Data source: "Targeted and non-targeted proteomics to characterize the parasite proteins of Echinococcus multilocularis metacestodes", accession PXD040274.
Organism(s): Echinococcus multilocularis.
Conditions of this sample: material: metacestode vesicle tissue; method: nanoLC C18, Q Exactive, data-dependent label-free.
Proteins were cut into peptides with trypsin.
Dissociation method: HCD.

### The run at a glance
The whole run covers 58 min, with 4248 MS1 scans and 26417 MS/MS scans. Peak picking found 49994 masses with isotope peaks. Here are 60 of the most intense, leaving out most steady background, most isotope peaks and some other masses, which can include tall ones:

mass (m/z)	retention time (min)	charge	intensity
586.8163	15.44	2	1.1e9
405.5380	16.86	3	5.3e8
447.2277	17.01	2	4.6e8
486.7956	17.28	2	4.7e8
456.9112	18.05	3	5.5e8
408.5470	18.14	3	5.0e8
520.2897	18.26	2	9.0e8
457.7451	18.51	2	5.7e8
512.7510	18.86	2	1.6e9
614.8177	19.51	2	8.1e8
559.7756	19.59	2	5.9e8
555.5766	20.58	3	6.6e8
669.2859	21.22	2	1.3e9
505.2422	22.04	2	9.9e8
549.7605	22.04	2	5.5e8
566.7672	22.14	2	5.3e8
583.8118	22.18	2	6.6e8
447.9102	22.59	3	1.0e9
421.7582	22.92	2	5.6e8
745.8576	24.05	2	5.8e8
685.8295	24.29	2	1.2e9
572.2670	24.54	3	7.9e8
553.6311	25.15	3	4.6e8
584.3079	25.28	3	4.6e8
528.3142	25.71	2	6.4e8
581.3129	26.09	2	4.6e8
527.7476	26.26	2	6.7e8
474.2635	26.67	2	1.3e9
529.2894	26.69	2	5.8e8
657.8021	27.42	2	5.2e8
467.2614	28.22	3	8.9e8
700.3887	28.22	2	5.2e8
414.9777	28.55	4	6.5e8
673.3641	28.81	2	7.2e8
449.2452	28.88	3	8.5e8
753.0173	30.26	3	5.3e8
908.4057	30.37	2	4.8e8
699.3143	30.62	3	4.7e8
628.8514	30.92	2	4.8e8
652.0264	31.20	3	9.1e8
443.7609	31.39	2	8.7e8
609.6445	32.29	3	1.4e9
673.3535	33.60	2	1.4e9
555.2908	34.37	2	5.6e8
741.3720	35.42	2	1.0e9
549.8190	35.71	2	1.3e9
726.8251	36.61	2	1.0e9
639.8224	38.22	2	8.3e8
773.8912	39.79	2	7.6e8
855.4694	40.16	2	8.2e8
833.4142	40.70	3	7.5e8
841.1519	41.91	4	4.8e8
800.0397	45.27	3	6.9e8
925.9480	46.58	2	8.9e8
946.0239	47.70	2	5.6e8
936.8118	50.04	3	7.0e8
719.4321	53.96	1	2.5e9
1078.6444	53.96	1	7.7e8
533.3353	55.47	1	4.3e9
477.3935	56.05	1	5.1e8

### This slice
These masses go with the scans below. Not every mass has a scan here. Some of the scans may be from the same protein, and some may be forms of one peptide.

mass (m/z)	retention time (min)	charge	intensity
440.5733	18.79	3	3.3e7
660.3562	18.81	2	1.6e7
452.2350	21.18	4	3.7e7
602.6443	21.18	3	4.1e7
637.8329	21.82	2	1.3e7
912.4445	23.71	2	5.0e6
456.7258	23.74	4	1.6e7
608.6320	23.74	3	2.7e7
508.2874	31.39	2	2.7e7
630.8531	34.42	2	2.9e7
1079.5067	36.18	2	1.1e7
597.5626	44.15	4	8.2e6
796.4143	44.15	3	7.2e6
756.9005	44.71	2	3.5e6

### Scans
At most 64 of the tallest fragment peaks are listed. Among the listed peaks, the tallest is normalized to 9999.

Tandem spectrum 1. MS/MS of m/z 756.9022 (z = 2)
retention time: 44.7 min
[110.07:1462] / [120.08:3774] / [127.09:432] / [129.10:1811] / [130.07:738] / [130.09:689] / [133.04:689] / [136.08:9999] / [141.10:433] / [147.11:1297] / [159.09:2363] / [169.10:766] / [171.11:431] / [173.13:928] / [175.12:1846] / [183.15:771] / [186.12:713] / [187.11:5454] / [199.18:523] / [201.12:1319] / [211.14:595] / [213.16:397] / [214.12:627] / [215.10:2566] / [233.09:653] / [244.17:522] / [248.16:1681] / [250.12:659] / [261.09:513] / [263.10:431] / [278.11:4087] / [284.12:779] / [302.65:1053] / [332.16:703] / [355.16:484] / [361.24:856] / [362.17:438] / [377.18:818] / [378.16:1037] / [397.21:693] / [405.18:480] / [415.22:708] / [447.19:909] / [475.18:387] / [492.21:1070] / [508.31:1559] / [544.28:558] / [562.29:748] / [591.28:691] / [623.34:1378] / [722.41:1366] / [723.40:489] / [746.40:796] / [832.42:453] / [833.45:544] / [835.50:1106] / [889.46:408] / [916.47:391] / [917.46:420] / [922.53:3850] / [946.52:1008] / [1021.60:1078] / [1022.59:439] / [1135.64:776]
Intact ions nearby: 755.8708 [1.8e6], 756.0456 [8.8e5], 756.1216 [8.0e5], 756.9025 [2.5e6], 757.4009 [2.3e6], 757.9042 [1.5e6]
Explained peaks:
147.11: y(1) +K
248.16: y(2) +T
361.24: y(3) +I
508.31: y(4) +F
623.34: y(5) +D
722.41: y(6) +V
835.50: y(7) +L
922.53: y(8) +S
1021.60: y(9) +V
1135.64: y(10) +N
215.10: b(2) +DV
378.16: b(3) +Y
492.21: b(4) +N
591.28: b(5) +V
129.10: y(1)-H2O
130.09: y(1)-NH3
475.18: b(4)-NH3
187.11: a(2)
173.13: internal-SL-CO
186.12: internal-NV-CO
201.12: internal-SL
213.16: internal-LV
214.12: internal-NV
250.12: internal-YN-CO
263.10: internal-DF
278.11: internal-YN
362.17: internal-VDF
377.18: internal-VYN
415.22: internal-SLVD
120.08: imm(F)
136.08: imm(Y)
Proposed peptide: DVYNVSLVDFITK - 0.99
From: Annexin (EmuJ_000041300, A0A087VX61)

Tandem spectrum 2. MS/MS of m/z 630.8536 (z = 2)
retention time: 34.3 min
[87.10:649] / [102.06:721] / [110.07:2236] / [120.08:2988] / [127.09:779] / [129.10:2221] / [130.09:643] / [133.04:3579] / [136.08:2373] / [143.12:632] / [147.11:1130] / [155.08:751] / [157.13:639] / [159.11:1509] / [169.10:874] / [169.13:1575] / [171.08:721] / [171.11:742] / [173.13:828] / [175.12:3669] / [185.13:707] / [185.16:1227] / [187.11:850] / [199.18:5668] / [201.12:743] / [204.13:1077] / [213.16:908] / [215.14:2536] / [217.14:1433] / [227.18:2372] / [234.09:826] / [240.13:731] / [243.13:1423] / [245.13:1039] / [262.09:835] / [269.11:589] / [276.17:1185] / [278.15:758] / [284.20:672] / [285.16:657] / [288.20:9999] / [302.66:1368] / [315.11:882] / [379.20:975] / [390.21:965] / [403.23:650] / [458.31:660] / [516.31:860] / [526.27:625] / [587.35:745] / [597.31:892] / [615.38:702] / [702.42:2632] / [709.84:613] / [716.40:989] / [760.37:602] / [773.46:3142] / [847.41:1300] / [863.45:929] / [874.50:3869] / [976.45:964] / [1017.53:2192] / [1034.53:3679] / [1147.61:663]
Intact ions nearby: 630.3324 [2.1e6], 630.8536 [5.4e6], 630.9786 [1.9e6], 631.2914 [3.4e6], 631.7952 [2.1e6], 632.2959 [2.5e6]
Explained peaks:
175.12: y(1) +R
288.20: y(2) +I
403.23: y(3) +D
516.31: y(4) +L
615.38: y(5) +V
702.42: y(6) +S
773.46: y(7) +A
874.50: y(8) +T
1034.53: y(9) +C[Carbamidomethyl]
1147.61: y(10) +L
227.18: b(2) +IL
199.18: a(2)
133.04: imm(C(cam))
Proposed peptide: ILC[Carbamidomethyl]TASVLDIR - 0.99
From: Annexin (EmuJ_000041300, A0A087VX61)

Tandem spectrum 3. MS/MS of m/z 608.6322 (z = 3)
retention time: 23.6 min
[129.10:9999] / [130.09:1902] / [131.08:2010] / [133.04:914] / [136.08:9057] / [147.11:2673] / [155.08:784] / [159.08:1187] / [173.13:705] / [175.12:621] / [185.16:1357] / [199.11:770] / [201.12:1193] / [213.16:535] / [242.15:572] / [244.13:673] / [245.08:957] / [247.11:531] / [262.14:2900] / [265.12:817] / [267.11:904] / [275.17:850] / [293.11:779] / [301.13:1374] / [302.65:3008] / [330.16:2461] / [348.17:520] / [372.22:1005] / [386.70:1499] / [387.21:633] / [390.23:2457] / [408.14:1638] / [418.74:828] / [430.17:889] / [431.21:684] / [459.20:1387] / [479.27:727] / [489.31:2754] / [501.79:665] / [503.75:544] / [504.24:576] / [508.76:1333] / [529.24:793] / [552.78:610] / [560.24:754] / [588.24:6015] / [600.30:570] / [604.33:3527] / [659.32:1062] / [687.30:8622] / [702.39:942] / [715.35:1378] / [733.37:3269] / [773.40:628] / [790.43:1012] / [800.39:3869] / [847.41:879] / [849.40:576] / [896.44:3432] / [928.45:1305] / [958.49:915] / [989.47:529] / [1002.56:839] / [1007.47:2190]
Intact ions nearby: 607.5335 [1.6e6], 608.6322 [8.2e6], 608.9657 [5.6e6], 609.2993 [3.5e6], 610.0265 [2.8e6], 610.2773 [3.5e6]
Explained peaks:
147.11: y(1) +K
262.14: y(2) +D
390.23: y(3) +K
489.31: y(4) +V
604.33: y(5) +D
733.37: y(6) +E
896.44: y(7) +Y
159.08: b(2) +SA
459.20: b(4) +YH
588.24: b(5) +E
687.30: b(6) +V
800.39: b(7) +L
928.45: b(8) +Q
129.10: y(1)-H2O
130.09: y(1)-NH3
244.13: y(2)-H2O
372.22: y(3)-H2O
715.35: y(6)-H2O
1007.47: y(8)-NH3
503.75: y(8)-H2O(2+)
504.24: y(8)-NH3(2+)
131.08: a(2)
659.32: a(6)
185.16: internal-VL-CO
213.16: internal-VL
242.15: internal-LQ
245.08: internal-ED
265.12: internal-YE-CO
267.11: internal-HE
293.11: internal-YE
301.13: internal-YH
408.14: internal-YED
430.17: internal-YHE
529.24: internal-YHEV
136.08: imm(Y)
Proposed peptide: SAYHEVLQYEDVKDK - 0.99
From: Annexin (EmuJ_000041300, A0A087VX61)

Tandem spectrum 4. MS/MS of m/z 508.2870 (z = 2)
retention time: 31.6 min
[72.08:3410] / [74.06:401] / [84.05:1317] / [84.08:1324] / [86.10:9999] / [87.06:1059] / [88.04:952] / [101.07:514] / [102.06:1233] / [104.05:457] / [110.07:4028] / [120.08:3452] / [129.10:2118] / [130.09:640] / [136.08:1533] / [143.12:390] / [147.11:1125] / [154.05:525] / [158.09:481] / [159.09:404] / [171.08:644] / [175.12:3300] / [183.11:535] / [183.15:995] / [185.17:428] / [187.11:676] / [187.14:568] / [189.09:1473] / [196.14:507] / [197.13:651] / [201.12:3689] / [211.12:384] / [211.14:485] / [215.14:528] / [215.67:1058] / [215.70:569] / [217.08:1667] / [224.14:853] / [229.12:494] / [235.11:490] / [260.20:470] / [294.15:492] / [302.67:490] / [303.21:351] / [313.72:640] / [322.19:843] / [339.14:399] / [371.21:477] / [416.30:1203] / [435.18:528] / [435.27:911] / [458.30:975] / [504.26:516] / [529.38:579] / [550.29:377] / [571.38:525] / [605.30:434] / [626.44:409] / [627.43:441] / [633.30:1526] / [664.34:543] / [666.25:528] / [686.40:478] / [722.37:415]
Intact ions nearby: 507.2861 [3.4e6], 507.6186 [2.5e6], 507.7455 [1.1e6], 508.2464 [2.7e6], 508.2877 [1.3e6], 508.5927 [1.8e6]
Explained peaks:
147.11: y(1) +K
260.20: y(2) +L
458.30: y(4) +PT
571.38: y(5) +L
686.40: y(6) +D
217.08: b(2) +SE
129.10: y(1)-H2O
130.09: y(1)-NH3
189.09: a(2)
74.06: imm(T)
84.05: imm(E-H2O)
84.08: imm(K-NH3)
86.10: imm(L/I)
88.04: imm(D)
102.06: imm(E)
Proposed peptide: SEIDLPTLK - 0.99
From: Annexin (EmuJ_000041300, A0A087VX61)

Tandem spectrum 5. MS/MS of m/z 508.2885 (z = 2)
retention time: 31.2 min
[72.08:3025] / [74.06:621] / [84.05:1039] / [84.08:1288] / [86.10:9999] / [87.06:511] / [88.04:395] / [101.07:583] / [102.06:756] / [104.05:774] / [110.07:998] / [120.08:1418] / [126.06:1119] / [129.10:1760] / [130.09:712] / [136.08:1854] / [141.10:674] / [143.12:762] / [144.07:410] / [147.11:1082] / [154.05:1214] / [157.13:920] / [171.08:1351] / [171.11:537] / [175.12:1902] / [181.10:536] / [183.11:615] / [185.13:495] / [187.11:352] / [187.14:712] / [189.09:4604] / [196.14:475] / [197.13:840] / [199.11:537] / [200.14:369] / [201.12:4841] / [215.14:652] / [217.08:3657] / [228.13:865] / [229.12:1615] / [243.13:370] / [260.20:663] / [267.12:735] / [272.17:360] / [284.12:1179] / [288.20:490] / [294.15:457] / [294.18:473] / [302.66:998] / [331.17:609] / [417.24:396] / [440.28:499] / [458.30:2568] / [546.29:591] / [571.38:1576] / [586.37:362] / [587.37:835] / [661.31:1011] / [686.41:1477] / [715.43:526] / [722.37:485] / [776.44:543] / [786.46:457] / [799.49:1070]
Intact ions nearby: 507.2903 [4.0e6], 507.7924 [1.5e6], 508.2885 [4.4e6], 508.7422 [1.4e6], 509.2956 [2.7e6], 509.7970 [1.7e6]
Same precursor as scan 4 and at about the same time. The peaks in common include that scan's b(2), y(1), y(2), y(4), y(5) and y(6).
Explained peaks:
147.11: y(1) +K
260.20: y(2) +L
458.30: y(4) +PT
571.38: y(5) +L
686.41: y(6) +D
799.49: y(7) +I
217.08: b(2) +SE
129.10: y(1)-H2O
130.09: y(1)-NH3
440.28: y(4)-H2O
189.09: a(2)
74.06: imm(T)
84.05: imm(E-H2O)
84.08: imm(K-NH3)
86.10: imm(L/I)
88.04: imm(D)
102.06: imm(E)
Proposed peptide: SEIDLPTLK - 0.99
From: Annexin (EmuJ_000041300, A0A087VX61)

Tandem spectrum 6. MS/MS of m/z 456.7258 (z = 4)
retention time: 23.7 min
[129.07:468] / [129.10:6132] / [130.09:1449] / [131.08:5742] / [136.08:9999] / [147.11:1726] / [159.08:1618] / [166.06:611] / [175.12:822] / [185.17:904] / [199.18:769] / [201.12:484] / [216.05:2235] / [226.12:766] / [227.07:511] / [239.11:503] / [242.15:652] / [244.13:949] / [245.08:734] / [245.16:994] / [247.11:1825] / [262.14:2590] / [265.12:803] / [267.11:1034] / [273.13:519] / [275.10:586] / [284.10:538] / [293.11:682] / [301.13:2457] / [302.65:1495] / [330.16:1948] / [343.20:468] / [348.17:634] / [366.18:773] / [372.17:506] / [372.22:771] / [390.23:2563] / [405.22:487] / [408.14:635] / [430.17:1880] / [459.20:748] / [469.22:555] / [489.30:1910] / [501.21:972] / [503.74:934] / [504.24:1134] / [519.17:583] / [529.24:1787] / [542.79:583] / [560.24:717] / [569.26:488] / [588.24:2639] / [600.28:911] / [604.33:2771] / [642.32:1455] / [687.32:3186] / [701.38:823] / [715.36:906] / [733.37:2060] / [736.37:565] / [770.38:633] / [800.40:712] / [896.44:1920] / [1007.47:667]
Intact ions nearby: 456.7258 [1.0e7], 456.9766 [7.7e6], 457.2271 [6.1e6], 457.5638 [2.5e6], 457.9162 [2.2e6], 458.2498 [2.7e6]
Same neutral mass as scan 3, in a different charge state and at about the same time. Recurring here: scan 3's b(7), y(1), y(2), y(3), y(4), y(5), y(6) and y(7).
Explained peaks:
147.11: y(1) +K
262.14: y(2) +D
390.23: y(3) +K
489.30: y(4) +V
245.16: y(4)(2+)
604.33: y(5) +D
733.37: y(6) +E
896.44: y(7) +Y
159.08: b(2) +SA
459.20: b(4) +YH
588.24: b(5) +E
687.32: b(6) +V
800.40: b(7) +L
129.10: y(1)-H2O
130.09: y(1)-NH3
244.13: y(2)-H2O
372.22: y(3)-H2O
715.36: y(6)-H2O
1007.47: y(8)-NH3
503.74: y(8)-H2O(2+)
504.24: y(8)-NH3(2+)
131.08: a(2)
560.24: a(5)
227.07: internal-ED-H2O
239.11: internal-HE-CO
242.15: internal-LQ
245.08: internal-ED
265.12: internal-YE-CO
267.11: internal-HE
273.13: internal-YH-CO
275.10: internal-YE-H2O
293.11: internal-YE
301.13: internal-YH
343.20: internal-DVK
348.17: internal-HEV-H2O
366.18: internal-HEV
372.17: internal-AYH
408.14: internal-YED
430.17: internal-YHE
501.21: internal-AYHE
529.24: internal-YHEV
136.08: imm(Y)
Proposed peptide: SAYHEVLQYEDVKDK - 0.99
From: Annexin (EmuJ_000041300, A0A087VX61)

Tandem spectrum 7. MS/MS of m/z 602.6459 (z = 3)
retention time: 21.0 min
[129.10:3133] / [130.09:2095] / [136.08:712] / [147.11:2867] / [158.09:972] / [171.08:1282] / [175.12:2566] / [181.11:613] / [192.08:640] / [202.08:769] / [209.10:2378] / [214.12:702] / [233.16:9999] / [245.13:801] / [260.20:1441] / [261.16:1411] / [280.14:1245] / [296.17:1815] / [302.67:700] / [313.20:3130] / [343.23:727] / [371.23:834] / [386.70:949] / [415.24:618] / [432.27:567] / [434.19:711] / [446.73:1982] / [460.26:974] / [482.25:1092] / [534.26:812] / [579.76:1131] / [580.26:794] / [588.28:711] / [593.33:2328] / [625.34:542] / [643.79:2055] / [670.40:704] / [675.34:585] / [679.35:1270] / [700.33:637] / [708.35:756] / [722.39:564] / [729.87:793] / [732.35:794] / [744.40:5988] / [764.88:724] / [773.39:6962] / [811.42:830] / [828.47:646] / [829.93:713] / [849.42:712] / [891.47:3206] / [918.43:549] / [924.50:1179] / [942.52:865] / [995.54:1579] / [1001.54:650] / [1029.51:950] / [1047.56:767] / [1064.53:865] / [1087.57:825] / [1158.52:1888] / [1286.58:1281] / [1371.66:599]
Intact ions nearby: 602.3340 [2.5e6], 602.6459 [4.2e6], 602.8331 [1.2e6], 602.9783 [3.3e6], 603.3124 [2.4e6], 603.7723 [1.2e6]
Explained peaks:
147.11: y(1) +K
260.20: y(2) +I
1064.53: y(9)
679.35: y(11)(2+) +HR
729.87: y(12)(2+) +T
773.39: y(13)(2+) +S
829.93: y(14)(2+) +I
261.16: b(2) +FI
129.10: y(1)-H2O
130.09: y(1)-NH3
371.23: y(3)-NH3
764.88: y(13)-NH3(2+)
233.16: a(2)
482.25: internal-STHR
136.08: imm(Y)
Proposed peptide: FISTHRPEYSAEQIK - 0.99
From: Annexin (EmuJ_000041300, A0A087VX61)
Another precursor seems to contribute: VGRFPISANSR, charge 2, m/z 602.33; its peaks: y(1) 175.12, b(3) 313.20, b(4) 460.26, y(5) 534.26, b(6) 670.40, y(7) 744.40, b(8) 828.47, y(8) 891.47, b(9) 942.52, y(9) 1047.56

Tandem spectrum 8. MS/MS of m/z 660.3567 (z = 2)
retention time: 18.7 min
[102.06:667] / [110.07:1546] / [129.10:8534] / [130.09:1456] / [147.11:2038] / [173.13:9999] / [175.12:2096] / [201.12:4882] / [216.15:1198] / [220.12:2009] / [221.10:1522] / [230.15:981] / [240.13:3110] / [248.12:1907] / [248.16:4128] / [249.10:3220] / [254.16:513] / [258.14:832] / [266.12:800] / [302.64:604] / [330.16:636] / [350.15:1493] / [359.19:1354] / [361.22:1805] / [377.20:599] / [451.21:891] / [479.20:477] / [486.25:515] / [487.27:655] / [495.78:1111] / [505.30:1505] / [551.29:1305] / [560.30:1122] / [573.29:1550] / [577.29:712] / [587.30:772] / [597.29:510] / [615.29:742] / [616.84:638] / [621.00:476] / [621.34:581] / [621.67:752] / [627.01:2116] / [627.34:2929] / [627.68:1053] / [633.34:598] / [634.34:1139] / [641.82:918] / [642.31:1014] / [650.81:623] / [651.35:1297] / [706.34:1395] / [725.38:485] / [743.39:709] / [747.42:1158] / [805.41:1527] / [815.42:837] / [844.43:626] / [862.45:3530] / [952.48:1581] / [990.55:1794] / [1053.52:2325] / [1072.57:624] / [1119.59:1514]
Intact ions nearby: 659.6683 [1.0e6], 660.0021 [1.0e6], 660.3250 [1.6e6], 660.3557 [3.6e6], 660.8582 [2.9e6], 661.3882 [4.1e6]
Explained peaks:
147.11: y(1) +K
248.16: y(2) +T
377.20: y(3) +E
505.30: y(4) +K
634.34: y(5) +E
747.42: y(6) +I
862.45: y(7) +D
990.55: y(8) +K
495.78: y(8)(2+)
1119.59: y(9) +E
560.30: y(9)(2+)
616.84: y(10)(2+) +L
201.12: b(2) +SL
330.16: b(3) +E
573.29: b(5) +KD
815.42: b(7) +IE
587.30: b(10)(2+) +KET
129.10: y(1)-H2O
130.09: y(1)-NH3
230.15: y(2)-H2O
359.19: y(3)-H2O
844.43: y(7)-H2O
487.27: y(8)-NH3(2+)
551.29: y(9)-H2O(2+)
173.13: a(2)
651.35: precursor-H2O(2+)
240.13: internal-EK-H2O
258.14: internal-EK
486.25: internal-LEKD
102.06: imm(E)
Proposed peptide: SLEKDIEKETK - 0.99
From: Annexin (EmuJ_000041300, A0A087VX61)

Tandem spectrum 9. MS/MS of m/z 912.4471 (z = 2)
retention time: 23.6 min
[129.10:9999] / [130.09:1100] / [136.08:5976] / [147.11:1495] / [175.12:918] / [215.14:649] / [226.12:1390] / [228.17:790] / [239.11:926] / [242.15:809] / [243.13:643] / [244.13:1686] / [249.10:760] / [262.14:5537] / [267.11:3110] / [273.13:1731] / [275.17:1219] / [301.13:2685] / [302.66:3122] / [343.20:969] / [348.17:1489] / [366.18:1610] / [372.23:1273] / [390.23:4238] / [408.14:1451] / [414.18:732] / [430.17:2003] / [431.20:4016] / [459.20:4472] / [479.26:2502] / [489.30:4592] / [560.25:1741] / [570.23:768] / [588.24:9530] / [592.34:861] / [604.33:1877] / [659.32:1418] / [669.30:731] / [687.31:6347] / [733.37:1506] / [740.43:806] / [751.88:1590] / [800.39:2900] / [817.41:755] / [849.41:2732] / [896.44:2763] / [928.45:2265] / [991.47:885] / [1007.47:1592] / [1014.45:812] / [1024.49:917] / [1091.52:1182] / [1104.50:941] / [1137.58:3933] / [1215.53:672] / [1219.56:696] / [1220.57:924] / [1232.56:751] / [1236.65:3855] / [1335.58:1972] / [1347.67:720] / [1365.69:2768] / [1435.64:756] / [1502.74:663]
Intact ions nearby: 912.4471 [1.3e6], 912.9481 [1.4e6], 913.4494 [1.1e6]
The same neutral mass as scan 3, in a different charge state and at about the same time. Shared peaks include that scan's b(8), y(1), y(2), y(3), y(4), y(5), y(6) and y(7).
Explained peaks:
147.11: y(1) +K
262.14: y(2) +D
390.23: y(3) +K
489.30: y(4) +V
604.33: y(5) +D
733.37: y(6) +E
896.44: y(7) +Y
1024.49: y(8) +Q
1137.58: y(9) +L
1236.65: y(10) +V
1365.69: y(11) +E
1502.74: y(12) +H
751.88: y(12)(2+)
459.20: b(4)
588.24: b(5) +E
687.31: b(6) +V
800.39: b(7) +L
928.45: b(8) +Q
1091.52: b(9) +Y
1335.58: b(11) +ED
129.10: y(1)-H2O
130.09: y(1)-NH3
244.13: y(2)-H2O
372.23: y(3)-H2O
1007.47: y(8)-NH3
1347.67: y(11)-H2O
570.23: b(5)-H2O
669.30: b(6)-H2O
431.20: a(4)
560.25: a(5)
659.32: a(6)
228.17: internal-VK
239.11: internal-HE-CO
242.15: internal-LQ
249.10: internal-HE-H2O
267.11: internal-HE
273.13: internal-YH-CO
301.13: internal-YH
343.20: internal-DVK
348.17: internal-HEV-H2O
366.18: internal-HEV
408.14: internal-YED
430.17: internal-YHE
479.26: internal-HEVL
136.08: imm(Y)
Proposed peptide: SAYHEVLQYEDVKDK - 0.99
From: Annexin (EmuJ_000041300, A0A087VX61)

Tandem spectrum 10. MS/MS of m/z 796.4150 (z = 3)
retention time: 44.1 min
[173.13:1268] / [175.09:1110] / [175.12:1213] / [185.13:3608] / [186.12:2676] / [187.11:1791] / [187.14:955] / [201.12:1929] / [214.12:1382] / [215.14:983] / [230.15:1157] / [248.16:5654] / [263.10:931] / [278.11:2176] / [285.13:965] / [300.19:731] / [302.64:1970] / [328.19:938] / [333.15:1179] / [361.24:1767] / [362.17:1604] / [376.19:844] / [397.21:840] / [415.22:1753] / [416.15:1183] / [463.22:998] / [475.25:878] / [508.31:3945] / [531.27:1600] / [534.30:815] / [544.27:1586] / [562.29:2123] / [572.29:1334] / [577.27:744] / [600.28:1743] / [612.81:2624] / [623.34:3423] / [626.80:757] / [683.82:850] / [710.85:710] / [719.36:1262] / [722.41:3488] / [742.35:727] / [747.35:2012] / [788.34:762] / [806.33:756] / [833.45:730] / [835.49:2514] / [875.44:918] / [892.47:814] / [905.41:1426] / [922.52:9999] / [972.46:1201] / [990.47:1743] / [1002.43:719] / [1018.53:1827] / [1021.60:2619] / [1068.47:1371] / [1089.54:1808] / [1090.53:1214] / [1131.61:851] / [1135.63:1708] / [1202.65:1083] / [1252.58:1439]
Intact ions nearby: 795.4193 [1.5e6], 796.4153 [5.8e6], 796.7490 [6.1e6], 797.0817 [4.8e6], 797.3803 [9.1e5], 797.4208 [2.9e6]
Against scan 1, the neutral mass is about 874.43 Da heavier. Recurring here: that scan's y(3), y(4), y(5), y(6), y(7), y(8), y(9) and y(10). Moved by the same mass: scan 1's b(2) to 1089.54 (b(9) here).
Explained peaks:
248.16: y(2) +TK
361.24: y(3) +I
508.31: y(4) +F
623.34: y(5) +D
722.41: y(6) +V
835.49: y(7) +L
922.52: y(8) +S
1021.60: y(9) +V
1135.63: y(10) +N
185.13: b(2) +AI
463.22: b(4) +YD
600.28: b(5) +H
747.35: b(6) +F
875.44: b(7) +K
990.47: b(8) +D
1089.54: b(9) +V
626.80: b(10)(2+) +Y
683.82: b(11)(2+) +N
230.15: y(2)-H2O
972.46: b(8)-H2O
572.29: a(5)
719.36: a(6)
173.13: internal-SL-CO
186.12: internal-NV-CO
187.11: internal-VS
187.14: internal-IT-CO
201.12: internal-SL
214.12: internal-NV
215.14: internal-IT
263.10: internal-DF
278.11: internal-YN
285.13: internal-HF
300.19: internal-VSL
328.19: internal-LVD
362.17: internal-VDF
376.19: internal-DFI
415.22: internal-SLVD
416.15: internal-YDH
475.25: internal-LVDF
Proposed peptide: AIYDHFKDVYNVSLVDFITK - 0.99
From: Annexin (EmuJ_000041300, A0A087VX61)

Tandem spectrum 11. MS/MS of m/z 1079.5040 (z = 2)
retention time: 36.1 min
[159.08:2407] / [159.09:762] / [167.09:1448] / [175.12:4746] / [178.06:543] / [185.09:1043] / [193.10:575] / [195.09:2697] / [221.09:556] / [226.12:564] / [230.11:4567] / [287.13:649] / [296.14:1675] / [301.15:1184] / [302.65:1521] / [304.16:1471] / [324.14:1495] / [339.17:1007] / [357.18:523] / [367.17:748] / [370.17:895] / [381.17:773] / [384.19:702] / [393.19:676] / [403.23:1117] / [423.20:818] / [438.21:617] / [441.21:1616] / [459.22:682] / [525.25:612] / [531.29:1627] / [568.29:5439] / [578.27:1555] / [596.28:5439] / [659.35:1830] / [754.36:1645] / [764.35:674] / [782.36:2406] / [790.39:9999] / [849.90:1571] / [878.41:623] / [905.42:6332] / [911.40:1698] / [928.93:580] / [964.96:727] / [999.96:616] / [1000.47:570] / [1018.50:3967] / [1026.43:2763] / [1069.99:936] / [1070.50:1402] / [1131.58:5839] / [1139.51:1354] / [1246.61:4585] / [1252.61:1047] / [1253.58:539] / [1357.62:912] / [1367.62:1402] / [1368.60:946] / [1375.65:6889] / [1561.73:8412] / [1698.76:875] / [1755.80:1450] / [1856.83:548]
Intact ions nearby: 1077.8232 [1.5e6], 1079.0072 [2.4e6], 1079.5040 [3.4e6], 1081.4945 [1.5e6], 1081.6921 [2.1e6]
Explained peaks:
175.12: y(1) +R
304.16: y(2) +E
403.23: y(3) +V
531.29: y(4) +Q
659.35: y(5) +Q
790.39: y(6) +M
905.42: y(7) +D
1018.50: y(8) +I
1131.58: y(9) +L
1246.61: y(10) +D
1375.65: y(11) +E
1561.73: y(12) +W
849.90: y(13)(2+) +H
878.41: y(14)(2+) +G
928.93: y(15)(2+) +T
159.08: b(2) +SA
230.11: b(3) +A
301.15: b(4) +A
459.22: b(6) +TG
596.28: b(7) +H
782.36: b(8) +W
911.40: b(9) +E
1026.43: b(10) +D
1139.51: b(11) +L
1367.62: b(13) +ID
287.13: y(2)-NH3
384.19: b(5)-H2O
441.21: b(6)-H2O
578.27: b(7)-H2O
764.35: b(8)-H2O
568.29: a(7)
754.36: a(8)
1069.99: precursor-H2O(2+)
1070.50: precursor-NH3(2+)
167.09: internal-GH-CO
195.09: internal-GH
296.14: internal-TGH
324.14: internal-HW
357.18: internal-QVE
367.17: internal-ATGH
381.17: internal-GHW
159.09: imm(W)
Proposed peptide: SAAATGHWEDLIDMQQVER selected as M+1 - 0.99
From: Annexin (EmuJ_000041300, A0A087VX61)

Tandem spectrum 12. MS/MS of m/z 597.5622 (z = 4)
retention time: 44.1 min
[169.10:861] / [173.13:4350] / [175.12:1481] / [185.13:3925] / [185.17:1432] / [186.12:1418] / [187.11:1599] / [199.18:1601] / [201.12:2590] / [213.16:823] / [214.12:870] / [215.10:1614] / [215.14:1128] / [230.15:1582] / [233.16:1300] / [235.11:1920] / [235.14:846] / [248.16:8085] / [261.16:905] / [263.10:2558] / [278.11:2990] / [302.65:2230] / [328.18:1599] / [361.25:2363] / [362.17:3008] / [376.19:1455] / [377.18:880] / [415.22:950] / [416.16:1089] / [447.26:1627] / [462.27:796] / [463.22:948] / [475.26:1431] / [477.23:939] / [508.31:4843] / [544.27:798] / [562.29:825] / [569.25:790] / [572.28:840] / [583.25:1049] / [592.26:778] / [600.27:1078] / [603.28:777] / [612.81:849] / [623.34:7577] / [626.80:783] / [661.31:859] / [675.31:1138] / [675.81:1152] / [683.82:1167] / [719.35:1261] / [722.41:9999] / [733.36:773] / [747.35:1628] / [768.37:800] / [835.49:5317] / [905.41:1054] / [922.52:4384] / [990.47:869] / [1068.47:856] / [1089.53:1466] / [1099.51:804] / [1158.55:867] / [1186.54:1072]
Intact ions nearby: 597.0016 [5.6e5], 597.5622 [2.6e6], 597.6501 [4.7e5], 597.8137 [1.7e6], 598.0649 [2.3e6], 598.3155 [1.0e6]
The same neutral mass as scan 10, in a different charge state and at about the same time. The peaks in common include scan 10's b(11)(2+), y(2), y(3), y(4), y(5), y(6), y(7) and y(8).
Explained peaks:
248.16: y(2) +TK
361.25: y(3) +I
508.31: y(4) +F
623.34: y(5) +D
722.41: y(6) +V
835.49: y(7) +L
922.52: y(8) +S
185.13: b(2) +AI
463.22: b(4) +YD
600.27: b(5) +H
747.35: b(6) +F
990.47: b(8) +KD
1089.53: b(9) +V
626.80: b(10)(2+) +Y
683.82: b(11)(2+) +N
733.36: b(12)(2+) +V
230.15: y(2)-H2O
675.31: b(11)-NH3(2+)
572.28: a(5)
719.35: a(6)
169.10: internal-VS-H2O
173.13: internal-SL-CO
185.17: internal-LV-CO
186.12: internal-NV-CO
187.11: internal-VS
201.12: internal-SL
213.16: internal-LV
214.12: internal-NV
215.10: internal-DV
215.14: internal-IT
233.16: internal-FI-CO
235.11: internal-DF-CO
261.16: internal-FI
263.10: internal-DF
278.11: internal-YN
328.18: internal-LVD
362.17: internal-VDF
376.19: internal-DFI
377.18: internal-VYN
415.22: internal-SLVD
416.16: internal-YDH
475.26: internal-LVDF
477.23: internal-DFIT
675.81: b(11)-NH3(2+) M+1
Proposed peptide: AIYDHFKDVYNVSLVDFITK - 0.99
From: Annexin (EmuJ_000041300, A0A087VX61)

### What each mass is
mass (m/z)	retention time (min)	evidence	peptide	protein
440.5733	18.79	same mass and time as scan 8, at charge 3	SLEKDIEKETK	Annexin (A0A087VX61)
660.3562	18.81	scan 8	SLEKDIEKETK	Annexin (A0A087VX61)
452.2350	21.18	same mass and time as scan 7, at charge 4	FISTHRPEYSAEQIK	Annexin (A0A087VX61)
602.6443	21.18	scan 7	FISTHRPEYSAEQIK	Annexin (A0A087VX61)
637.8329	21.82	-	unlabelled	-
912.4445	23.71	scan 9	SAYHEVLQYEDVKDK	Annexin (A0A087VX61)
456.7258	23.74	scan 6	SAYHEVLQYEDVKDK	Annexin (A0A087VX61)
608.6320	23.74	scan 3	SAYHEVLQYEDVKDK	Annexin (A0A087VX61)
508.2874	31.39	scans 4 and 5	SEIDLPTLK	Annexin (A0A087VX61)
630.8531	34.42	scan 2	ILC[Carbamidomethyl]TASVLDIR	Annexin (A0A087VX61)
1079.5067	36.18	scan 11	SAAATGHWEDLIDMQQVER selected as M+1	Annexin (A0A087VX61)
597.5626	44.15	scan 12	AIYDHFKDVYNVSLVDFITK	Annexin (A0A087VX61)
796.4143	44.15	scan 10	AIYDHFKDVYNVSLVDFITK	Annexin (A0A087VX61)
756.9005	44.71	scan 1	DVYNVSLVDFITK	Annexin (A0A087VX61)

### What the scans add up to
- Scans 1, 2, 3, 4, 5, 6, 7, 8, 9, 10, 11 and 12: 8 peptides of Annexin (EmuJ_000041300, A0A087VX61). These scans cover residues 115-129, 132-142, 152-185, 209-239 and 289-297 of its 331 residues.